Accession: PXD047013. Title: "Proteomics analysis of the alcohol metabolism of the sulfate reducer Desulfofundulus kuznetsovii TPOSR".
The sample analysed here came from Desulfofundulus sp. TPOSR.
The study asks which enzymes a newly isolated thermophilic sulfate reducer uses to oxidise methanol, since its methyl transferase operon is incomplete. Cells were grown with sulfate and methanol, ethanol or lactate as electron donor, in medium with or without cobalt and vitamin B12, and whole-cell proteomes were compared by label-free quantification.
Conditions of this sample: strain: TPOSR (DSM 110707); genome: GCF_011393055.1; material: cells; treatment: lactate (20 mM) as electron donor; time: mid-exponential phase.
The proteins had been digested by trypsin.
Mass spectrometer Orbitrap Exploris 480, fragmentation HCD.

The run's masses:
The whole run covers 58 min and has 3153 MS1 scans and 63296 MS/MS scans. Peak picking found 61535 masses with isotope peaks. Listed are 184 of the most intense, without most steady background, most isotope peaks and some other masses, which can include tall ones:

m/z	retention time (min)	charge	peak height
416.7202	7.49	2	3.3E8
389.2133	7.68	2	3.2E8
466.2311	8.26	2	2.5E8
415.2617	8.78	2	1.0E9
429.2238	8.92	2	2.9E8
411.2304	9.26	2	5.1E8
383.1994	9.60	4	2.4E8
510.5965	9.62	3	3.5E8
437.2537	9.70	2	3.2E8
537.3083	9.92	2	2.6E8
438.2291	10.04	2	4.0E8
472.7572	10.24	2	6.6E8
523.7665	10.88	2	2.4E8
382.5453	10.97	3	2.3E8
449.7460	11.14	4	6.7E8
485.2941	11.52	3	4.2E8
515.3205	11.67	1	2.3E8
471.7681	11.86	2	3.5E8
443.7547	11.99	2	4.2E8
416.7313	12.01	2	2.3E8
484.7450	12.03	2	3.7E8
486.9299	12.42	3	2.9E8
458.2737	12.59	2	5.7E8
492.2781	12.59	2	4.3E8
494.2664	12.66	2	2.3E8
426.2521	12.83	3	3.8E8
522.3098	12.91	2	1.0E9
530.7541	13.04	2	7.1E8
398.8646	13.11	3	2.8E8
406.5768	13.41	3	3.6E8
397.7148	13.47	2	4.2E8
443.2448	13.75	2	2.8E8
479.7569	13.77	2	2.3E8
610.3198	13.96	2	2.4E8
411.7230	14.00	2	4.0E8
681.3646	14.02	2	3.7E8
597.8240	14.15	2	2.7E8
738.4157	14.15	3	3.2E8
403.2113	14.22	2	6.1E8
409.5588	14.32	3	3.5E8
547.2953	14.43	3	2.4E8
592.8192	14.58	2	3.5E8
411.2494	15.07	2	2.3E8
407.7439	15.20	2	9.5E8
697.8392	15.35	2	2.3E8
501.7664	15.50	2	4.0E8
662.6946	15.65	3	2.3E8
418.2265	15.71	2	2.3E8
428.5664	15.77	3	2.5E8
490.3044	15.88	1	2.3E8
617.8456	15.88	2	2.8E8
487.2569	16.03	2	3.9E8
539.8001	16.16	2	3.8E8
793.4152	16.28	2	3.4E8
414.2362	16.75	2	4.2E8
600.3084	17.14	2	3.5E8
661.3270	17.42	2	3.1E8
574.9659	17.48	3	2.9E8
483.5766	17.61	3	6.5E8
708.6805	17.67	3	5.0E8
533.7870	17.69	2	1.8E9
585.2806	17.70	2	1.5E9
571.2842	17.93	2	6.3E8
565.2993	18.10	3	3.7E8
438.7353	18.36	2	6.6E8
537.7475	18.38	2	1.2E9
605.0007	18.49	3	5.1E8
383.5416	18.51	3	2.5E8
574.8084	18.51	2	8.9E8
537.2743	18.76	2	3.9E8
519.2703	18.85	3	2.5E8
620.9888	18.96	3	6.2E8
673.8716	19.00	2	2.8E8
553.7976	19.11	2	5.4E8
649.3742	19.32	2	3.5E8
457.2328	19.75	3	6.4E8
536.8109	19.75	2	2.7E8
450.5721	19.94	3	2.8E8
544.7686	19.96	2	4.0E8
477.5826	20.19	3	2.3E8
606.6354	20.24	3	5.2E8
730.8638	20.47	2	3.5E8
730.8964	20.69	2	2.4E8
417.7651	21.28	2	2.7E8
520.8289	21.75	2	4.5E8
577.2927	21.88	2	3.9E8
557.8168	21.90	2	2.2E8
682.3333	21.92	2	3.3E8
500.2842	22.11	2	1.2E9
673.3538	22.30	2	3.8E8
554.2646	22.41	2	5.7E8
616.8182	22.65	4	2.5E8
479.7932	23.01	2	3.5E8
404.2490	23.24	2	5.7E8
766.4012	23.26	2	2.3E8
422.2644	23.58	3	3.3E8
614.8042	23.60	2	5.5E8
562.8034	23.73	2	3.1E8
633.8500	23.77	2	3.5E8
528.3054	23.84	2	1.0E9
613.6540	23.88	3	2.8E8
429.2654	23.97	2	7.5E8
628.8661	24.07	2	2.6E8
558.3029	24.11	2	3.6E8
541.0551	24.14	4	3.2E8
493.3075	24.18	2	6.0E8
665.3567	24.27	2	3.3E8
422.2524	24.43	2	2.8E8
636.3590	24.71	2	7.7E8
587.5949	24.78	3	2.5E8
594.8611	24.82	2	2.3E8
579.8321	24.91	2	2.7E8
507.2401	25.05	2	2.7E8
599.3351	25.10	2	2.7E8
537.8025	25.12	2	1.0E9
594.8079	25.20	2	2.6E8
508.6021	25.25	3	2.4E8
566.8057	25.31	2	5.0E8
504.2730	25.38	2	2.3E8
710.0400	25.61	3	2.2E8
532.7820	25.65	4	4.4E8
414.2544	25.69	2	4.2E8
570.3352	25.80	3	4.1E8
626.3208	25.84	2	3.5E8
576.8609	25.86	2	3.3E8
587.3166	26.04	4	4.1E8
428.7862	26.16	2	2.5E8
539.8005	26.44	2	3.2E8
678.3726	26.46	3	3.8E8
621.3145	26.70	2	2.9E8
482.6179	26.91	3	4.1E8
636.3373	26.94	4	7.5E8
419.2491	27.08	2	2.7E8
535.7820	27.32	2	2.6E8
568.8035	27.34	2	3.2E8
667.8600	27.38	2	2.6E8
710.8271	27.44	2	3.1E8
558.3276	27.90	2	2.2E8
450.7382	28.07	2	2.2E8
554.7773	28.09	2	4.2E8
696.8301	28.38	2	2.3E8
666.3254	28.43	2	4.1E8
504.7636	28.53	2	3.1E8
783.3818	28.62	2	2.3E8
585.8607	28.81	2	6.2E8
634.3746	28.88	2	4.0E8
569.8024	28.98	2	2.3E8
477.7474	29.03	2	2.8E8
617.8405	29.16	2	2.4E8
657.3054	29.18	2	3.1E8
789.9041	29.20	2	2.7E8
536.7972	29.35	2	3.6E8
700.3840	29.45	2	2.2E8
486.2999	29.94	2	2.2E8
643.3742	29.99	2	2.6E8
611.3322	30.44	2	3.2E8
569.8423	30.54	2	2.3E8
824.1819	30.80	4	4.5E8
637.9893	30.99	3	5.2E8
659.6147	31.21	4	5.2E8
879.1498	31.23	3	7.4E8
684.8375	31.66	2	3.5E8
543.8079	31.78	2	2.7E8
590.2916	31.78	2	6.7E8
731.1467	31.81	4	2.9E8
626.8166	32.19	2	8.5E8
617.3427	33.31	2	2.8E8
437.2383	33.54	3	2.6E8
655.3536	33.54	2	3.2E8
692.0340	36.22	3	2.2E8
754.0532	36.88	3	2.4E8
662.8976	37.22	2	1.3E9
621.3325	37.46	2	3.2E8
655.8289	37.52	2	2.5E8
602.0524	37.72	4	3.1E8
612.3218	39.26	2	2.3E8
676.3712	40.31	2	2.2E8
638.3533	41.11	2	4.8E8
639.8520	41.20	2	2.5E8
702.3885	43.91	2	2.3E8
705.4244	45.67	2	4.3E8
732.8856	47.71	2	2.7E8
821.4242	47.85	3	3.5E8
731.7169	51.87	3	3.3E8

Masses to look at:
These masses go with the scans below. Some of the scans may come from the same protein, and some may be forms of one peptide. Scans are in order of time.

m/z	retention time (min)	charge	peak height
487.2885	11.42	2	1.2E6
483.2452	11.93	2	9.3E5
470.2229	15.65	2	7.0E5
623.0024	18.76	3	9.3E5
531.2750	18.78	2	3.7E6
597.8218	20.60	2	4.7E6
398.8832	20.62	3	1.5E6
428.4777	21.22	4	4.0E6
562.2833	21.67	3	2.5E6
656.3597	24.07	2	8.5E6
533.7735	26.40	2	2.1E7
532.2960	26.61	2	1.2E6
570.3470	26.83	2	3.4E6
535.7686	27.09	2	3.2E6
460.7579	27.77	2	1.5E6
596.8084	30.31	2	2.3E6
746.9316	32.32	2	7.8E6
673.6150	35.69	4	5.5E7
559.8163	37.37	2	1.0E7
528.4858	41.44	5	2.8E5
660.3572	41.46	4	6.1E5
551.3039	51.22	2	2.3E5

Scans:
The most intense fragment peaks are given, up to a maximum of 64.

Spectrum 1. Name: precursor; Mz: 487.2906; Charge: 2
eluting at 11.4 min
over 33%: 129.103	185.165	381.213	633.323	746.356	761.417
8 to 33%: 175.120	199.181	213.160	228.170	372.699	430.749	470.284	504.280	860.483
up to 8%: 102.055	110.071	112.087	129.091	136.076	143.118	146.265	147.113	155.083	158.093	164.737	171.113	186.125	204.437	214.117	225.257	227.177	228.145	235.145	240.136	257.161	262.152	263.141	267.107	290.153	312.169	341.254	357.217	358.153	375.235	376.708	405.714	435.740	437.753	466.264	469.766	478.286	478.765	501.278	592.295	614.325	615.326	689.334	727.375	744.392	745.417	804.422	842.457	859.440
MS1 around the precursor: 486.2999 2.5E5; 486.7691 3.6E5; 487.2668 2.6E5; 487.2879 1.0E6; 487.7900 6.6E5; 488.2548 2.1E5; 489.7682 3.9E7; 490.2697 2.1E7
Candidates, best first:
* LVKEELSR [confident, 99%]
From: CRISPR-associated endonuclease/helicase Cas3 (SAMN02745219_00191, A0A1M6ALW9, Desulfofundulus thermosubterraneus)
Peak assignments: imm. E (102.055), imm. R-NH3 (112.087), y1-NH3 (158.093), y1 (175.120), a2 (185.165), b2 (213.160), int. VK (228.170), y2 (262.152), b3 (341.254), int. VKE (357.217), y6-NH3²⁺ (372.699), y3 (375.235), y6²⁺ (381.213), y7²⁺ (430.749), precursor-H2O²⁺ (478.286), y4 (504.280), y5 (633.323), y6-NH3 (744.392), y6 (761.417), y7 (860.483)

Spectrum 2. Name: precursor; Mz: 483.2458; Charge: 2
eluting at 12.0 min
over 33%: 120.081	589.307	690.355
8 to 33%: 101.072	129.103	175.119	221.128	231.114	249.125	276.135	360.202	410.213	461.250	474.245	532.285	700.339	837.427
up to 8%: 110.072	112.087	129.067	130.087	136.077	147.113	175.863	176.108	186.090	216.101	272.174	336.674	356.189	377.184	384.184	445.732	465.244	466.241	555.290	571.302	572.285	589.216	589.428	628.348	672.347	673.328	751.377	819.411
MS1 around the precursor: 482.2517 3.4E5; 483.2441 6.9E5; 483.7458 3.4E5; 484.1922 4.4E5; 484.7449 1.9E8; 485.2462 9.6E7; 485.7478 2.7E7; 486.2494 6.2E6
Candidates, best first:
* GAFTGATGQR [confident, 99%]
From: Stage 0 sporulation protein A homolog (GFC01_00310, A0A6N7IL92, Desulfofundulus thermobenzoicus)
Peak assignments: a2 (101.072), imm. R-NH3 (112.087), imm. F (120.081), b2 (129.067), y1 (175.119), int. GQ (186.090), int. FT-CO (221.128), int. FT-H2O (231.114), int. FT (249.125), b3 (276.135), y7-H2O²⁺ (336.674), y3 (360.202), b4 (377.184), y8-H2O²⁺ (410.213), y9-H2O²⁺ (445.732), y4 (461.250), precursor-H2O²⁺ (474.245), y5 (532.285), y6-H2O (571.302), y6-NH3 (572.285), y6 (589.307), y7-H2O (672.347), y7-NH3 (673.328), y7 (690.355), y8-H2O (819.411), y8 (837.427)

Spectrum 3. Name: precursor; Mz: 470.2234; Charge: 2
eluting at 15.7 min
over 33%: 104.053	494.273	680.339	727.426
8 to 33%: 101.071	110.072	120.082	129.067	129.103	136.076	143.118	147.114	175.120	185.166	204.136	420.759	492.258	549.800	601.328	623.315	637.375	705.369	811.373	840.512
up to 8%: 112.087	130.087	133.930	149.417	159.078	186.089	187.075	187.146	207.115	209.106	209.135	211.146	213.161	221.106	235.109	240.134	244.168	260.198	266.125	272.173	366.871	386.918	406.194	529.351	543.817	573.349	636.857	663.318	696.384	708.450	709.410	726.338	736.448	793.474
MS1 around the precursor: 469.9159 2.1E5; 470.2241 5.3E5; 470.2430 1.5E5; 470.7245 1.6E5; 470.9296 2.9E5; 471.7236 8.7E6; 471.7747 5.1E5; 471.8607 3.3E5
Candidates, best first:
* GAMGEGYVR [confident, 99%]
From: Aminotransferase (SAMN02745219_00355, A0A1M6B9D4, Desulfofundulus thermosubterraneus)
Peak assignments: a2 (101.071), imm. M (104.053), imm. R-NH3 (112.087), b2 (129.067), imm. Y (136.076), y1 (175.120), y7²⁺ (406.194), y4 (494.273), y5 (623.315), y6-NH3 (663.318), y6 (680.339), y7 (811.373)

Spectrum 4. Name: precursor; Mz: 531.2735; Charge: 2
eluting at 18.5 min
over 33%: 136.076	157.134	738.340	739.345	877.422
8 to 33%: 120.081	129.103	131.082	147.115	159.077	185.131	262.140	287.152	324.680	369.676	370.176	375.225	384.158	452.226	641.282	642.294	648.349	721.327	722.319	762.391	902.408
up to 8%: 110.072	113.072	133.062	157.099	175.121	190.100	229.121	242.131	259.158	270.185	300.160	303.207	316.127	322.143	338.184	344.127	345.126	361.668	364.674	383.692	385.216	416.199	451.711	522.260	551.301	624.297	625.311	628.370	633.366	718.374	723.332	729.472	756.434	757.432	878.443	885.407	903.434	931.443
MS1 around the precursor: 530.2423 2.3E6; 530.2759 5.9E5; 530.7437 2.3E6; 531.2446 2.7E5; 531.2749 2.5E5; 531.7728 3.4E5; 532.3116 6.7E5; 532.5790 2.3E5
Candidates, best first:
* AIDNPVNYR [confident, 99%]
From: Aminotransferase (SAMN02745219_00355, A0A1M6B9D4, Desulfofundulus thermosubterraneus)
Peak assignments: imm. Y (136.076), a2 (157.134), y1 (175.121), b2 (185.131), b3 (300.160), y5²⁺ (324.680), y2 (338.184), y3 (452.226), precursor-H2O²⁺ (522.260), y4 (551.301), y5 (648.349), y6 (762.391), y7 (877.422)

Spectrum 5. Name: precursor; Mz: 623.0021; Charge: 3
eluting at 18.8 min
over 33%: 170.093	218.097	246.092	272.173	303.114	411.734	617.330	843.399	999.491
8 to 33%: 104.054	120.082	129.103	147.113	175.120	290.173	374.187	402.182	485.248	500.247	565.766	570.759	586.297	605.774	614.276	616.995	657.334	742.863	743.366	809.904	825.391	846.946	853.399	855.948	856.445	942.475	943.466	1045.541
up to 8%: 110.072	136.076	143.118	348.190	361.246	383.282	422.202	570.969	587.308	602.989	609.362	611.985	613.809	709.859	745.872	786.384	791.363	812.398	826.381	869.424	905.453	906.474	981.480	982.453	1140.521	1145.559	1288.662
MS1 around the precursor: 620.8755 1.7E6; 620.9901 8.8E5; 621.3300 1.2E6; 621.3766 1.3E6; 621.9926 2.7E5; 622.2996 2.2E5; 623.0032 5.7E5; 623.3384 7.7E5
Candidates, best first:
* ILRPEFSSDKDFTRR [probable, 90%]
From: non-specific serine/threonine protein kinase (SAMN02745219_00459, A0A1M6BP58, Desulfofundulus thermosubterraneus)
Peak assignments: imm. F (120.082), y1 (175.120), y4²⁺ (290.173), b3 (383.282), y6²⁺ (411.734), precursor-H2O³⁺ (616.995), precursor-NH3³⁺ (617.330), b12-NH3²⁺ (709.859), y12²⁺ (742.863), y12²⁺ iso1 (743.366), y13-NH3²⁺ (812.398), b14²⁺ (846.946), b9 (1045.541), b11 (1288.662)

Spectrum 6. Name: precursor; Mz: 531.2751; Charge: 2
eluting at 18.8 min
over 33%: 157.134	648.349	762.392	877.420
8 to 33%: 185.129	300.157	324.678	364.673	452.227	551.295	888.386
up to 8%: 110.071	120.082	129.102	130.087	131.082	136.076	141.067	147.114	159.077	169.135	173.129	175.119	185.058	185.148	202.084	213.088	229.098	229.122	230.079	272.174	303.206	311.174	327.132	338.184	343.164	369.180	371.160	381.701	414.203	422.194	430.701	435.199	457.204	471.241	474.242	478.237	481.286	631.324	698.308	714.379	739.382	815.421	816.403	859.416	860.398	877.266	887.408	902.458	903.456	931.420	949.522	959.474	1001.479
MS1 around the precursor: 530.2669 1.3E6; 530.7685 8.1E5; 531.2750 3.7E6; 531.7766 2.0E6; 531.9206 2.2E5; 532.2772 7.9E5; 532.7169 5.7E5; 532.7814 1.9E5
Same precursor as scan 4 and at about the same time. The peaks in common include scan 4's y1, y2, y3, y4, y5, y5²⁺, y6 and y7.
Candidates, best first:
* AIDNPVNYR [confident, 99%]
From: Aminotransferase (SAMN02745219_00355, A0A1M6B9D4, Desulfofundulus thermosubterraneus)
Peak assignments: imm. Y (136.076), a2 (157.134), y1 (175.119), b2 (185.129), int. DN-CO (202.084), int. DN (230.079), b3 (300.157), int. NPV (311.174), y5²⁺ (324.678), int. DNP (327.132), y2 (338.184), int. IDN (343.164), y6²⁺ (381.701), b4 (414.203), y7-NH3²⁺ (430.701), y3-NH3 (435.199), y3 (452.227), y4 (551.295), y5-NH3 (631.324), y5 (648.349), y6 (762.392), y7-H2O (859.416), y7-NH3 (860.398), y7 (877.420)

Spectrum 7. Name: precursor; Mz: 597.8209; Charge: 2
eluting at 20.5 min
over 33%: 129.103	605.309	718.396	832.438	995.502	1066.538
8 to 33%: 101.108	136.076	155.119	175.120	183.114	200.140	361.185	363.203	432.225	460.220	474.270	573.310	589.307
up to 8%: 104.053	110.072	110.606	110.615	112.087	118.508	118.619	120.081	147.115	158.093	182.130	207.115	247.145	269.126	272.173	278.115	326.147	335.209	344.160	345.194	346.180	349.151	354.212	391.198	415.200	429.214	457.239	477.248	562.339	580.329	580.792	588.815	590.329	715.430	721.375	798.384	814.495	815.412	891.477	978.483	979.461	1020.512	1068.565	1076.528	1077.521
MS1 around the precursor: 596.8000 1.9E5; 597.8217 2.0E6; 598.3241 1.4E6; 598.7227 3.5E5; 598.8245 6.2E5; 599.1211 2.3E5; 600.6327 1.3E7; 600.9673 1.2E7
Candidates, best first:
* KAYNLMIGER [confident, 99%]
From: Cell shape-determining protein MreB (mreB, A0A1M6FJQ7, Desulfofundulus thermosubterraneus)
Peak assignments: a1 (101.108), imm. M (104.053), imm. R-NH3 (112.087), imm. Y (136.076), y1-NH3 (158.093), y1 (175.120), b2-H2O (182.130), b2-NH3 (183.114), b2 (200.140), int. YN (278.115), a3 (335.209), y3-NH3 (344.160), b3-H2O (345.194), b3-NH3 (346.180), int. AYN (349.151), y3 (361.185), b3 (363.203), int. YNL (391.198), y4-NH3 (457.239), b4-NH3 (460.220), y4 (474.270), b4 (477.248), a5 (562.339), b5-NH3 (573.310), precursor-H2O²⁺ (588.815), precursor-NH3²⁺ (589.307), b5 (590.329), y5 (605.309), y6 (718.396), b6 (721.375), y7-NH3 (815.412), y7 (832.438), b8 (891.477), y8-NH3 (978.483), y8 (995.502), b9 (1020.512), y9 (1066.538)

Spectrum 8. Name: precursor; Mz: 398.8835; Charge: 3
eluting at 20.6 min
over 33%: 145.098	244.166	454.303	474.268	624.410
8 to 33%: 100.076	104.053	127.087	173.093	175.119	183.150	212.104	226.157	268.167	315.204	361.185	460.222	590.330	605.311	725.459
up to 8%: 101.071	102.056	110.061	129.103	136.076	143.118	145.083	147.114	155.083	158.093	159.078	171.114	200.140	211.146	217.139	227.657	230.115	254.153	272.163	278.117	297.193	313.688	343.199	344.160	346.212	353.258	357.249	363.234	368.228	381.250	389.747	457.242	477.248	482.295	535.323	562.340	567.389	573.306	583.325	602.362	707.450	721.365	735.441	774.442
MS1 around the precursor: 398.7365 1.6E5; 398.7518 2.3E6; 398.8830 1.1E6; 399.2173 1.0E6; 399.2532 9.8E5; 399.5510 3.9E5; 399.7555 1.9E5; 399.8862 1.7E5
Same neutral mass as scan 7, at another charge and at about the same time. Recurring here: that scan's b2, b4, b5, b6, y1, y3, y4 and y5.
Candidates, best first:
* KAYNLMIGER [confident, 99%]
From: Cell shape-determining protein MreB (mreB, A0A1M6FJQ7, Desulfofundulus thermosubterraneus)
Peak assignments: imm. E (102.056), imm. M (104.053), imm. Y (136.076), y1-NH3 (158.093), y1 (175.119), b2 (200.140), y3-NH3 (344.160), y3 (361.185), y4-NH3 (457.242), b4-NH3 (460.222), y4 (474.268), b4 (477.248), a5 (562.340), b5-NH3 (573.306), b5 (590.330), y5 (605.311), b6 (721.365)
Probably co-isolated: ATGLPIPK (2+, m/z 398.75): y1 (147.114), b2 (173.093), b3 (230.115), y2 (244.166), b4 (343.199), y3 (357.249), y4 (454.303), y5 (567.389), y6 (624.410), y7 (725.459)

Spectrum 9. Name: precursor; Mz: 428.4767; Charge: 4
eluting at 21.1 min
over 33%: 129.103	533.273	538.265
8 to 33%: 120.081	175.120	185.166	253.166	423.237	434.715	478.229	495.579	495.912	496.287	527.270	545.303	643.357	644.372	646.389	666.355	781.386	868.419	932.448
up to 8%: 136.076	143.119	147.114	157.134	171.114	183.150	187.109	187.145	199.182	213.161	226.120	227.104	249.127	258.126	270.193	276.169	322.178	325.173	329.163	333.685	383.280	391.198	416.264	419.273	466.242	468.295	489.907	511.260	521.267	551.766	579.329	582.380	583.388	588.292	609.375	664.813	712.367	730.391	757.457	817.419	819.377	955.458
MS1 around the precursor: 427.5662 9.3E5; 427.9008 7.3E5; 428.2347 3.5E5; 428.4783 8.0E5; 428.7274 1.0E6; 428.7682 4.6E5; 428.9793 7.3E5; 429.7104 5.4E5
Against scan 5, this peptide measures about 156.11 Da lighter. Recurring here: that scan's b3 and y1. Moved by the same mass, divided by the ion's charge: scan 5's y6²⁺ to 333.685 (y5²⁺ here), y12²⁺ to 664.813 (y11²⁺ here).
Candidates, best first:
* ILRPEFSSDKDFTR [confident, 99%]
From: non-specific serine/threonine protein kinase (SAMN02745219_00459, A0A1M6BP58, Desulfofundulus thermosubterraneus)
Peak assignments: imm. F (120.081), y1 (175.120), a2 (199.182), int. PE (227.104), int. FT (249.127), int. LR (270.193), y2 (276.169), y5-NH3²⁺ (325.173), y5²⁺ (333.685), b3 (383.280), y6²⁺ (391.198), y3 (423.237), y7²⁺ (434.715), y8²⁺ (478.229), y12³⁺ (495.579), y12³⁺ iso1 (495.912), int. LRPE (496.287), y13³⁺ (533.273), y4 (538.265), y9²⁺ (551.766), b5 (609.375), y11²⁺ (664.813), y5 (666.355), y6 (781.386), y7 (868.419), y8 (955.458)

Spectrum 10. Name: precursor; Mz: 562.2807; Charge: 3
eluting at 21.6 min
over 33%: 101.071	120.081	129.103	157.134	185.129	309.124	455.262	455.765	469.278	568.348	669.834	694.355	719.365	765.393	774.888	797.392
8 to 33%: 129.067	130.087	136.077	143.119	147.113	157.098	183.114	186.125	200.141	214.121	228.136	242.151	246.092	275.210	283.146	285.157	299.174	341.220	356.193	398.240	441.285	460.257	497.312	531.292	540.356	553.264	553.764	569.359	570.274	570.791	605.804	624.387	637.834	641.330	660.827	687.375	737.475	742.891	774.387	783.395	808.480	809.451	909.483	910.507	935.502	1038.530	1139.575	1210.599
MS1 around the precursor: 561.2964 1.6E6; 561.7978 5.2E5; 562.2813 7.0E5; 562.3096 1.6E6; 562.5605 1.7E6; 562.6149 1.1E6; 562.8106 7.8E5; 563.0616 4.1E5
Candidates, best first:
* IAGDEM(+15.99)DEAIIQHVK [probable, 90%]
From: Cell shape-determining protein MreB (mreB, A0A1M6FJQ7, Desulfofundulus thermosubterraneus)
Peak assignments: imm. Q (101.071), y1-H2O (129.103), y1-NH3 (130.087), y1 (147.113), a2 (157.134), b2 (185.129), b3 (242.151), y8²⁺ (469.278), y5 (624.387), y6 (737.475)
Probably co-isolated: LAGGVAVIQVGAATETEM(+15.99)KEKK (4+, m/z 562.31): y2 (275.210), b4 (299.174), b5 (398.240), b7 (568.348), y10 (1210.599)

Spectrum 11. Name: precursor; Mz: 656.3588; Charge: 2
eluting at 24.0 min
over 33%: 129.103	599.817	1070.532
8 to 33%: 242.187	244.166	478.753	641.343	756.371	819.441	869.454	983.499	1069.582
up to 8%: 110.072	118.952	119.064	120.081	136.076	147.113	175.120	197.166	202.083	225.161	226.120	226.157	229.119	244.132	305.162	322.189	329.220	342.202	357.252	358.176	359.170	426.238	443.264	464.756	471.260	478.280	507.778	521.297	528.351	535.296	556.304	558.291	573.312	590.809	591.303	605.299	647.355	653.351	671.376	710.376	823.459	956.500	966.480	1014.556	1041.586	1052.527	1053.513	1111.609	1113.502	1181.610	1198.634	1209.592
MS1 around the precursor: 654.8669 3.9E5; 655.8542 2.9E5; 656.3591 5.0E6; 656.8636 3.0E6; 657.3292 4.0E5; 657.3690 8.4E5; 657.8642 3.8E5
Candidates, best first:
* IKSNIDYGVFR [confident, 99%]
From: Aminotransferase (SAMN02745219_00355, A0A1M6B9D4, Desulfofundulus thermosubterraneus)
Peak assignments: imm. F (120.081), imm. Y (136.076), y1 (175.120), int. SN (202.083), b2-NH3 (225.161), int. ID (229.119), b2 (242.187), y2-NH3 (305.162), y2 (322.189), b3 (329.220), b4-NH3 (426.238), b4 (443.264), y4 (478.280), y10-H2O²⁺ (590.809), y10-NH3²⁺ (591.303), y10²⁺ (599.817), y5 (641.343), precursor-H2O²⁺ (647.355), b6 (671.376), y6 (756.371), y7 (869.454), y8-NH3 (966.480), y8 (983.499), y9-H2O (1052.527), y9-NH3 (1053.513), y9 (1070.532), y10-NH3 (1181.610), y10 (1198.634)
Probably co-isolated: RSDFITVHLPK (2+, m/z 656.88): y1 (147.113), y2 (244.166), y3 (357.252), b3 (359.170), b7 (819.441), b8 (956.500), b9 (1069.582)

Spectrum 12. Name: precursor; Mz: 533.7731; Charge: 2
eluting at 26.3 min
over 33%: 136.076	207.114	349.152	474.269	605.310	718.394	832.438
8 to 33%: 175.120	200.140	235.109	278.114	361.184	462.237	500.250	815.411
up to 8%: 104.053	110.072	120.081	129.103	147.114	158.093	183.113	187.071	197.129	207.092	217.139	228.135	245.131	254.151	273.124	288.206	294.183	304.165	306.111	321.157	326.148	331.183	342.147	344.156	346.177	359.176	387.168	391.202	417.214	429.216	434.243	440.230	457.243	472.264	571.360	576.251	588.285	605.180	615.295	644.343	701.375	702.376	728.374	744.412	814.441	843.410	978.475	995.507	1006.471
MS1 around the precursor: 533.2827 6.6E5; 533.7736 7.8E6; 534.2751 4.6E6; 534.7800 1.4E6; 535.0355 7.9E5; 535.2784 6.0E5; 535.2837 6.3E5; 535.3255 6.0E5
Relative to scan 7, the neutral mass is about 128.10 Da lighter. Recurring here: scan 7's y1, y3, y4, y5, y6, y7 and y8. Moved by the same mass: scan 7's b3 to 235.109 (b2 here), b4 to 349.152 (b3 here), b5 to 462.237 (b4 here).
Candidates, best first:
* AYNLMIGER [confident, 99%]
From: Cell shape-determining protein MreB (mreB, A0A1M6FJQ7, Desulfofundulus thermosubterraneus)
Peak assignments: imm. M (104.053), imm. Y (136.076), y1-NH3 (158.093), y1 (175.120), int. GE (187.071), int. NL-CO (200.140), a2 (207.114), int. LM-CO (217.139), int. NL (228.135), b2 (235.109), int. LM (245.131), int. YN (278.114), y2 (304.165), a3 (321.157), y3-NH3 (344.156), b3 (349.152), int. NLM (359.176), y3 (361.184), int. YNL (391.202), a4 (434.243), y4-NH3 (457.243), b4 (462.237), int. NLMI (472.264), y4 (474.269), b5-NH3 (576.251), y5-NH3 (588.285), y5 (605.310), y6-NH3 (701.375), y6 (718.394), y7-NH3 (815.411), y7 (832.438), y8-NH3 (978.475), y8 (995.507)

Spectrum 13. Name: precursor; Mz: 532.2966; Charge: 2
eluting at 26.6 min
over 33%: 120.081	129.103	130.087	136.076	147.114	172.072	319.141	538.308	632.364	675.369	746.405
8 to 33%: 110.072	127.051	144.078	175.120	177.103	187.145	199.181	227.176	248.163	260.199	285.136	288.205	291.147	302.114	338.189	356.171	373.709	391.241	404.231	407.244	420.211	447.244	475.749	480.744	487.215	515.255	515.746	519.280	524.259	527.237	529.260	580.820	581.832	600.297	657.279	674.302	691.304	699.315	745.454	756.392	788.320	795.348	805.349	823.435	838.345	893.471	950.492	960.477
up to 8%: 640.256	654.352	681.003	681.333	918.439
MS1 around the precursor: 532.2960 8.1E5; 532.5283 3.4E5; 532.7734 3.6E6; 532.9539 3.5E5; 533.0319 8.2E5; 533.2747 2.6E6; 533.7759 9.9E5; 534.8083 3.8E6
Candidates, best first:
* GGGFIIVGDTK [confident, 99%]
From: PQQ-binding-like beta-propeller repeat protein (GFC01_06495, A0A6N7IQU8, Desulfofundulus thermobenzoicus)
Peak assignments: imm. F (120.081), y1-H2O (129.103), y1-NH3 (130.087), a3 (144.078), y1 (147.114), b3 (172.072), y2 (248.163), a4 (291.147), b4 (319.141), y4 (420.211), y5 (519.280), y6 (632.364), y7 (745.454)

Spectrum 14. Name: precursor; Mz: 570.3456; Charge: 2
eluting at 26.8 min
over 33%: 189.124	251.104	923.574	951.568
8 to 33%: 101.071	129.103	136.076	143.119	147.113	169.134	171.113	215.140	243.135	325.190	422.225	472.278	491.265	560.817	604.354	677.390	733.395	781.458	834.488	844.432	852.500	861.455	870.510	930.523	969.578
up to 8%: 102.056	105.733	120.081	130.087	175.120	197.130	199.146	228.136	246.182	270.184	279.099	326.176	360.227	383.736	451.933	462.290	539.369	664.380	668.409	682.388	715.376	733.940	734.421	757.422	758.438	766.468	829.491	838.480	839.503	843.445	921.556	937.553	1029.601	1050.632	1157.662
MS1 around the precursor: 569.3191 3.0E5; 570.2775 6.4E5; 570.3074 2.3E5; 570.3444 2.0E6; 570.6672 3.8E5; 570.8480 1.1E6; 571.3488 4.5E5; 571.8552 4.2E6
Candidates, best first:
* GIVLREPSVVA [confident, 99%]
From: Cell shape-determining protein MreB (mreB, A0A1M6FJQ7, Desulfofundulus thermosubterraneus)
Peak assignments: imm. E (102.056), a2 (143.119), b2 (171.113), y2 (189.124), b3 (270.184), y5 (472.278), b5 (539.369), b6 (668.409), y7 (757.422), b8-H2O (834.488), b8 (852.500), y8 (870.510), a9 (923.574), b9 (951.568), y9 (969.578), b10 (1050.632)

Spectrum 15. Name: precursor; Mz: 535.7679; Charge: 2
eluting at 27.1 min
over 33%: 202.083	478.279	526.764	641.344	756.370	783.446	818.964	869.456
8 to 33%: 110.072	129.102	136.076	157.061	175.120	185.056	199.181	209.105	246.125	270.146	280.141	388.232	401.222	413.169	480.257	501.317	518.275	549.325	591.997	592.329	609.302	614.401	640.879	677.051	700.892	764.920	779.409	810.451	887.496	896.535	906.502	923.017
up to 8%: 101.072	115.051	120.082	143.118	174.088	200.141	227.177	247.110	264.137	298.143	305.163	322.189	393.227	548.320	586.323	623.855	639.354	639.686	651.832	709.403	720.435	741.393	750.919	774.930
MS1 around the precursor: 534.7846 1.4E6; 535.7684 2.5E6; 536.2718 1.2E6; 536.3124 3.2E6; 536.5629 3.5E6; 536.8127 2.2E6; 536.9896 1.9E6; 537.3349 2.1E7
Against scan 11, this peptide measures about 241.18 Da lighter. Recurring here: scan 11's y1, y2, y4, y5, y6 and y7. Shifted by that mass: that scan's b4 to 202.083 (b2 here).
Candidates, best first:
* SNIDYGVFR [confident, 99%]
From: Aminotransferase (SAMN02745219_00355, A0A1M6B9D4, Desulfofundulus thermosubterraneus)
Peak assignments: imm. F (120.082), imm. Y (136.076), a2 (174.088), y1 (175.120), b2-NH3 (185.056), b2 (202.083), b3-NH3 (298.143), y2-NH3 (305.163), y2 (322.189), b4-NH3 (413.169), y4 (478.279), precursor-H2O²⁺ (526.764), y5 (641.344), y6 (756.370), y7 (869.456)
Probably co-isolated: ILAAHAGLDRVEPGQLINVR (4+, m/z 536.31): b2 (227.177), y3 (388.232), y4 (501.317), y5 (614.401), y8 (896.535)

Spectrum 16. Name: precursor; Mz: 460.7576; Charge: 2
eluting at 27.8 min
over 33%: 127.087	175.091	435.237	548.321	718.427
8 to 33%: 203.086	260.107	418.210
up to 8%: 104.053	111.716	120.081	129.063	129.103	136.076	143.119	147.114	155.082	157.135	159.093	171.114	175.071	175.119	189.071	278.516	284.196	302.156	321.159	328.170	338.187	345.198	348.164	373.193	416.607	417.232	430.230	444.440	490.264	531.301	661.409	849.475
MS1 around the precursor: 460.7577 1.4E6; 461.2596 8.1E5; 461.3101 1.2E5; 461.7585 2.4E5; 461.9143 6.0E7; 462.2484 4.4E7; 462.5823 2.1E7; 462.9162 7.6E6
Candidates, best first:
* AMGLLPYR [confident, 99%]
From: Uncharacterized protein, PH0010 family/AmmeMemoRadiSam system protein A/AmmeMemoRadiSam system protein B (SAMN02745219_01822, A0A1M6GT29, Desulfofundulus thermosubterraneus)
Peak assignments: imm. M (104.053), imm. Y (136.076), int. GL-CO (143.119), int. GL (171.114), a2 (175.091), y1 (175.119), int. MG (189.071), b2 (203.086), b3 (260.107), int. GLL (284.196), int. MGL (302.156), y2-NH3 (321.159), y2 (338.187), a4 (345.198), b4 (373.193), y3-NH3 (418.210), y3 (435.237), y4-NH3 (531.301), y4 (548.321), y5 (661.409), y6 (718.427), y7 (849.475)

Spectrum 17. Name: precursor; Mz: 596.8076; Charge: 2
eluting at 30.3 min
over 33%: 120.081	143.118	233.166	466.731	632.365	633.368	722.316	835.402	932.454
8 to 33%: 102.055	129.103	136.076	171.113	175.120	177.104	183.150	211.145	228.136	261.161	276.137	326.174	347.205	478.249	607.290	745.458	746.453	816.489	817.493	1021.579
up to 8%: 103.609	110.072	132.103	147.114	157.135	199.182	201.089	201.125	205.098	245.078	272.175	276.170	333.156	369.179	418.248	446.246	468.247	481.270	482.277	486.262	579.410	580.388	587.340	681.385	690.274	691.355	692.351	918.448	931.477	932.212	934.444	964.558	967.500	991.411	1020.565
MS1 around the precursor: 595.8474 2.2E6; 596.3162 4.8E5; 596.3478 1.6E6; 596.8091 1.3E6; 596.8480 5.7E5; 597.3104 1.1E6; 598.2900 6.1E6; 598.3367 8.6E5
Candidates, best first:
* FIPLDEMATR [confident, 99%]
From: non-specific serine/threonine protein kinase (SAMN02745219_00459, A0A1M6BP58, Desulfofundulus thermosubterraneus)
Peak assignments: imm. E (102.055), imm. F (120.081), y1 (175.120), int. IP-CO (183.150), int. IP (211.145), a2 (233.166), int. DE (245.078), b2 (261.161), y2 (276.170), int. PLD (326.174), y3 (347.205), y8²⁺ (466.731), y4 (478.249), y5 (607.290), y6 (722.316), y7 (835.402), y8 (932.454)

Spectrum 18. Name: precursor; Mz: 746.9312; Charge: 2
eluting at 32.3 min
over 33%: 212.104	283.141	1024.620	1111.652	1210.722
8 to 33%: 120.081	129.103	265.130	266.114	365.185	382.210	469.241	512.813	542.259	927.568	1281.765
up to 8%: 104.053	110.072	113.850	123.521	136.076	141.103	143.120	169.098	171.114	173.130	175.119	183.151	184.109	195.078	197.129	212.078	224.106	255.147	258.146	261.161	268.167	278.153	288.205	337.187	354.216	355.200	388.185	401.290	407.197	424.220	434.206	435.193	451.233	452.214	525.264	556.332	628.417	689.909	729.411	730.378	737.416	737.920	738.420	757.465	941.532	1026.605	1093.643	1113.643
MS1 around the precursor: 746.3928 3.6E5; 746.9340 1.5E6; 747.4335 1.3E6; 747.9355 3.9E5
Candidates, best first: unassigned

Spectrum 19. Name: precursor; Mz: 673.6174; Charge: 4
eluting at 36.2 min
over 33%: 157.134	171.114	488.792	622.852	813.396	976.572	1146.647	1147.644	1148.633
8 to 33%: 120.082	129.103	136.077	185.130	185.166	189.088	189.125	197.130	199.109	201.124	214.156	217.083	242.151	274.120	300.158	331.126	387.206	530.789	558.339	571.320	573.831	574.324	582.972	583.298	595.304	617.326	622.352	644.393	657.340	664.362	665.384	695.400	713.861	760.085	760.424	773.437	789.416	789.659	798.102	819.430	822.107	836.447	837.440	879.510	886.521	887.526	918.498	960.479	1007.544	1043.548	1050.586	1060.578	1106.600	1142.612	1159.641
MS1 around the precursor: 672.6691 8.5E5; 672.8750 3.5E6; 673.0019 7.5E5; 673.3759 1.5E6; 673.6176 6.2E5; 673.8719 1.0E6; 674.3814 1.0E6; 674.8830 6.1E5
Candidates, best first:
* AIDNPVNYRYPLEGLPALHQALAR [probable, 90%]
From: Aminotransferase (SAMN02745219_00355, A0A1M6B9D4, Desulfofundulus thermosubterraneus)
Peak assignments: imm. Y (136.077), a2 (157.134), b2 (185.130), b3 (300.158), y9²⁺ (488.792), y5 (558.339), y11²⁺ (573.831), y6 (695.400), y20³⁺ (760.085), y20³⁺ iso1 (760.424), y21³⁺ (798.102), y22³⁺ (836.447), y8 (879.510), y9 (976.572)

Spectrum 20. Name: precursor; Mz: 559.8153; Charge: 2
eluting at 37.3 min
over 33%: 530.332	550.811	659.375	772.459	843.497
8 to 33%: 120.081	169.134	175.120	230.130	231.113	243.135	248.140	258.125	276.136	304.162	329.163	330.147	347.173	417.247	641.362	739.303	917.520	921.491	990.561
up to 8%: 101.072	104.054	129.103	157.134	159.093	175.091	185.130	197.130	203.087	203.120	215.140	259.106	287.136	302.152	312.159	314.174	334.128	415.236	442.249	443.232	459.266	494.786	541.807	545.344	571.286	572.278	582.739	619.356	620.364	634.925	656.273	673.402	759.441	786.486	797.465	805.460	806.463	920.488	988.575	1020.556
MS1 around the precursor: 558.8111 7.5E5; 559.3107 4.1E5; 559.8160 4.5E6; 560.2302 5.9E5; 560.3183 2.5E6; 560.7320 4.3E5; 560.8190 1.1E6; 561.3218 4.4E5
Candidates, best first:
* QFALELLER [confident, 99%]
From: Aminotransferase (SAMN02745219_00355, A0A1M6B9D4, Desulfofundulus thermosubterraneus)
Peak assignments: a1 (101.072), imm. F (120.081), int. AL-CO (157.134), y1 (175.120), int. AL (185.130), int. LE-CO (215.140), int. LE (243.135), a2 (248.140), b2-H2O (258.125), b2-NH3 (259.106), b2 (276.136), y2-NH3 (287.136), y2 (304.162), int. ALE (314.174), b3-H2O (329.163), b3-NH3 (330.147), b3 (347.173), y3 (417.247), b4-H2O (442.249), b4-NH3 (443.232), y4 (530.332), precursor-H2O²⁺ (550.811), b5-H2O (571.286), b5-NH3 (572.278), y5-H2O (641.362), y5 (659.375), y6 (772.459), b7-H2O (797.465), y7 (843.497), y8 (990.561)

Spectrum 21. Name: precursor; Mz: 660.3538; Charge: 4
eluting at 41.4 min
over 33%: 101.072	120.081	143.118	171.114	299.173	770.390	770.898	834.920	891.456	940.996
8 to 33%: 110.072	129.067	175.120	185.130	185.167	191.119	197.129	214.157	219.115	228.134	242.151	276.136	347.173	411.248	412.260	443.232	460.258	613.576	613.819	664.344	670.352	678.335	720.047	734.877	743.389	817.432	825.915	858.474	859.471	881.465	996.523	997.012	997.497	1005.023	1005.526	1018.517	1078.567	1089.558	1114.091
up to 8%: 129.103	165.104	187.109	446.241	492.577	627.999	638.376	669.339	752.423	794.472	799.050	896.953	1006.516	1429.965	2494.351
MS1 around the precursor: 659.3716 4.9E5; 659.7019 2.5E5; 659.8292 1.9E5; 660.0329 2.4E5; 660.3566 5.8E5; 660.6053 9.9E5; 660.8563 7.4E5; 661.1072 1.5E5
Candidates, best first:
* AVQIAFQVLEALEHAHENNIVHR [confident, 99%]
From: non-specific serine/threonine protein kinase (SAMN02745219_00459, A0A1M6BP58, Desulfofundulus thermosubterraneus)
Peak assignments: imm. Q (101.072), imm. H (110.072), imm. F (120.081), a2 (143.118), b2 (171.114), y1 (175.120), int. IA (185.130), int. AF-CO (191.119), int. QI-CO (214.157), int. AF (219.115), int. VQ (228.134), int. QI (242.151), int. FQ (276.136), b3 (299.173), int. AFQ (347.173), y3 (411.248), b4 (412.260), int. AFQV (446.241), int. QIAF (460.258), y10²⁺ (613.819), y5 (638.376), y11-H2O²⁺ (669.339), y17³⁺ (670.352), y11²⁺ (678.335), y12²⁺ (734.877), b20³⁺ (743.389), y6 (752.423), y13²⁺ (770.390), y13²⁺ iso1 (770.898), y14-H2O²⁺ (825.915), y14²⁺ (834.920), y7 (881.465), y15²⁺ (891.456), y16²⁺ (940.996), y17-NH3²⁺ (996.523), y17²⁺ (1005.023), y17²⁺ iso1 (1005.526), y8 (1018.517), y18²⁺ (1078.567), y9 (1089.558), y19²⁺ (1114.091)

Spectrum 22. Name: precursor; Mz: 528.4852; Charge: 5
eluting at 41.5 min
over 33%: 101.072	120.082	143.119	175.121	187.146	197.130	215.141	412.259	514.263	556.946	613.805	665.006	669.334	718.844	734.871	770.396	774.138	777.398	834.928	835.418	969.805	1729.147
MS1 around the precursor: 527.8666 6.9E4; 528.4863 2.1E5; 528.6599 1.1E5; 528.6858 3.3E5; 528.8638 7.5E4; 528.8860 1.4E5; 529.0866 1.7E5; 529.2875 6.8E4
The same neutral mass as scan 21, in a different charge state and at about the same time. The peaks in common include that scan's b4, y1, y10²⁺, y12²⁺, y13²⁺ and y14²⁺.
Candidates, best first:
* AVQIAFQVLEALEHAHENNIVHR [probable, 90%]
From: non-specific serine/threonine protein kinase (SAMN02745219_00459, A0A1M6BP58, Desulfofundulus thermosubterraneus)
Peak assignments: imm. Q (101.072), imm. F (120.082), a2 (143.119), y1 (175.121), b4 (412.259), y14³⁺ (556.946), y10²⁺ (613.805), y11-H2O²⁺ (669.334), y12²⁺ (734.871), y13²⁺ (770.396), y14²⁺ (834.928)

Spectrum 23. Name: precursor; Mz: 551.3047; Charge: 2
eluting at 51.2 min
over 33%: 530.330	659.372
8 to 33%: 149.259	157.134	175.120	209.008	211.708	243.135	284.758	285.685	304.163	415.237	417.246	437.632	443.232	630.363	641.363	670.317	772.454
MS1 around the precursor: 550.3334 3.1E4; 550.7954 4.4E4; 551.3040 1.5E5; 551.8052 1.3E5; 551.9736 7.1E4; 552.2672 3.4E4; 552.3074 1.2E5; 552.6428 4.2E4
Compared with scan 20, this peptide measures about 17.02 Da lighter. The peaks in common include that scan's y1, y2, y3, y4, y5 and y6.
Candidates, best first:
* (-17.03)-QFALELLER [confident, 99%]
From: Aminotransferase (SAMN02745219_00355, A0A1M6B9D4, Desulfofundulus thermosubterraneus)
Peak assignments: y1 (175.120), int. LE (243.135), y2 (304.163), a4 (415.237), y3 (417.246), b4 (443.232), y4 (530.330), y5-H2O (641.363), y5 (659.372), y6 (772.454)

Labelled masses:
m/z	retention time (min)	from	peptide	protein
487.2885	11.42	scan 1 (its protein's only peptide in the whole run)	LVKEELSR	CRISPR-associated endonuclease/helicase Cas3 (A0A1M6ALW9) (rests on one peptide)
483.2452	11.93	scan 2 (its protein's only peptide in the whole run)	GAFTGATGQR	Stage 0 sporulation protein A homolog (A0A6N7IL92) (rests on one peptide)
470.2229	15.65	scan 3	GAMGEGYVR	Aminotransferase (A0A1M6B9D4)
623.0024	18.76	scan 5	ILRPEFSSDKDFTRR	non-specific serine/threonine protein kinase (A0A1M6BP58)
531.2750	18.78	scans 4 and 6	AIDNPVNYR	Aminotransferase (A0A1M6B9D4)
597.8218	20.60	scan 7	KAYNLMIGER	mreB
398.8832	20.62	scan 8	KAYNLMIGER	mreB
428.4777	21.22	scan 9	ILRPEFSSDKDFTR	non-specific serine/threonine protein kinase (A0A1M6BP58)
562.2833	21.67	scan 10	IAGDEM(+15.99)DEAIIQHVK	mreB
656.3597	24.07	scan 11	IKSNIDYGVFR	Aminotransferase (A0A1M6B9D4)
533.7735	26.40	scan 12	AYNLMIGER	mreB
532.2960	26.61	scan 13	GGGFIIVGDTK	PQQ-binding-like beta-propeller repeat protein (A0A6N7IQU8)
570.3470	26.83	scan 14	GIVLREPSVVA	mreB
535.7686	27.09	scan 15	SNIDYGVFR	Aminotransferase (A0A1M6B9D4)
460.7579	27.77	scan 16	AMGLLPYR	Uncharacterized protein, PH0010 family/AmmeMemoRadiSam system protein A/AmmeMemoRadiSam system protein B (A0A1M6GT29)
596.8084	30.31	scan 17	FIPLDEMATR	non-specific serine/threonine protein kinase (A0A1M6BP58)
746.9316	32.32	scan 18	unassigned	-
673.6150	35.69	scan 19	AIDNPVNYRYPLEGLPALHQALAR	Aminotransferase (A0A1M6B9D4)
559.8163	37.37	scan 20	QFALELLER	Aminotransferase (A0A1M6B9D4)
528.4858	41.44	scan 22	AVQIAFQVLEALEHAHENNIVHR	non-specific serine/threonine protein kinase (A0A1M6BP58)
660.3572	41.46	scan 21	AVQIAFQVLEALEHAHENNIVHR	non-specific serine/threonine protein kinase (A0A1M6BP58)
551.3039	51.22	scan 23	(-17.03)-QFALELLER	Aminotransferase (A0A1M6B9D4)

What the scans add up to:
- Scans 3, 4, 6, 11, 15, 19, 20 and 23: 6 peptides of Aminotransferase (SAMN02745219_00355, A0A1M6B9D4, Desulfofundulus thermosubterraneus). These scans cover residues 55-78, 262-272, 336-344 and 356-364 of its 388 residues.
- Scans 5, 9, 17, 21 and 22: 4 peptides of non-specific serine/threonine protein kinase (SAMN02745219_00459, A0A1M6BP58, Desulfofundulus thermosubterraneus). These scans cover residues 40-54, 110-132 and 280-289 of its 626 residues.
- Scans 7, 8, 10, 12 and 14: 4 peptides of Cell shape-determining protein MreB (mreB, A0A1M6FJQ7, Desulfofundulus thermosubterraneus). These scans cover residues 27-37 and 182-206 of its 343 residues.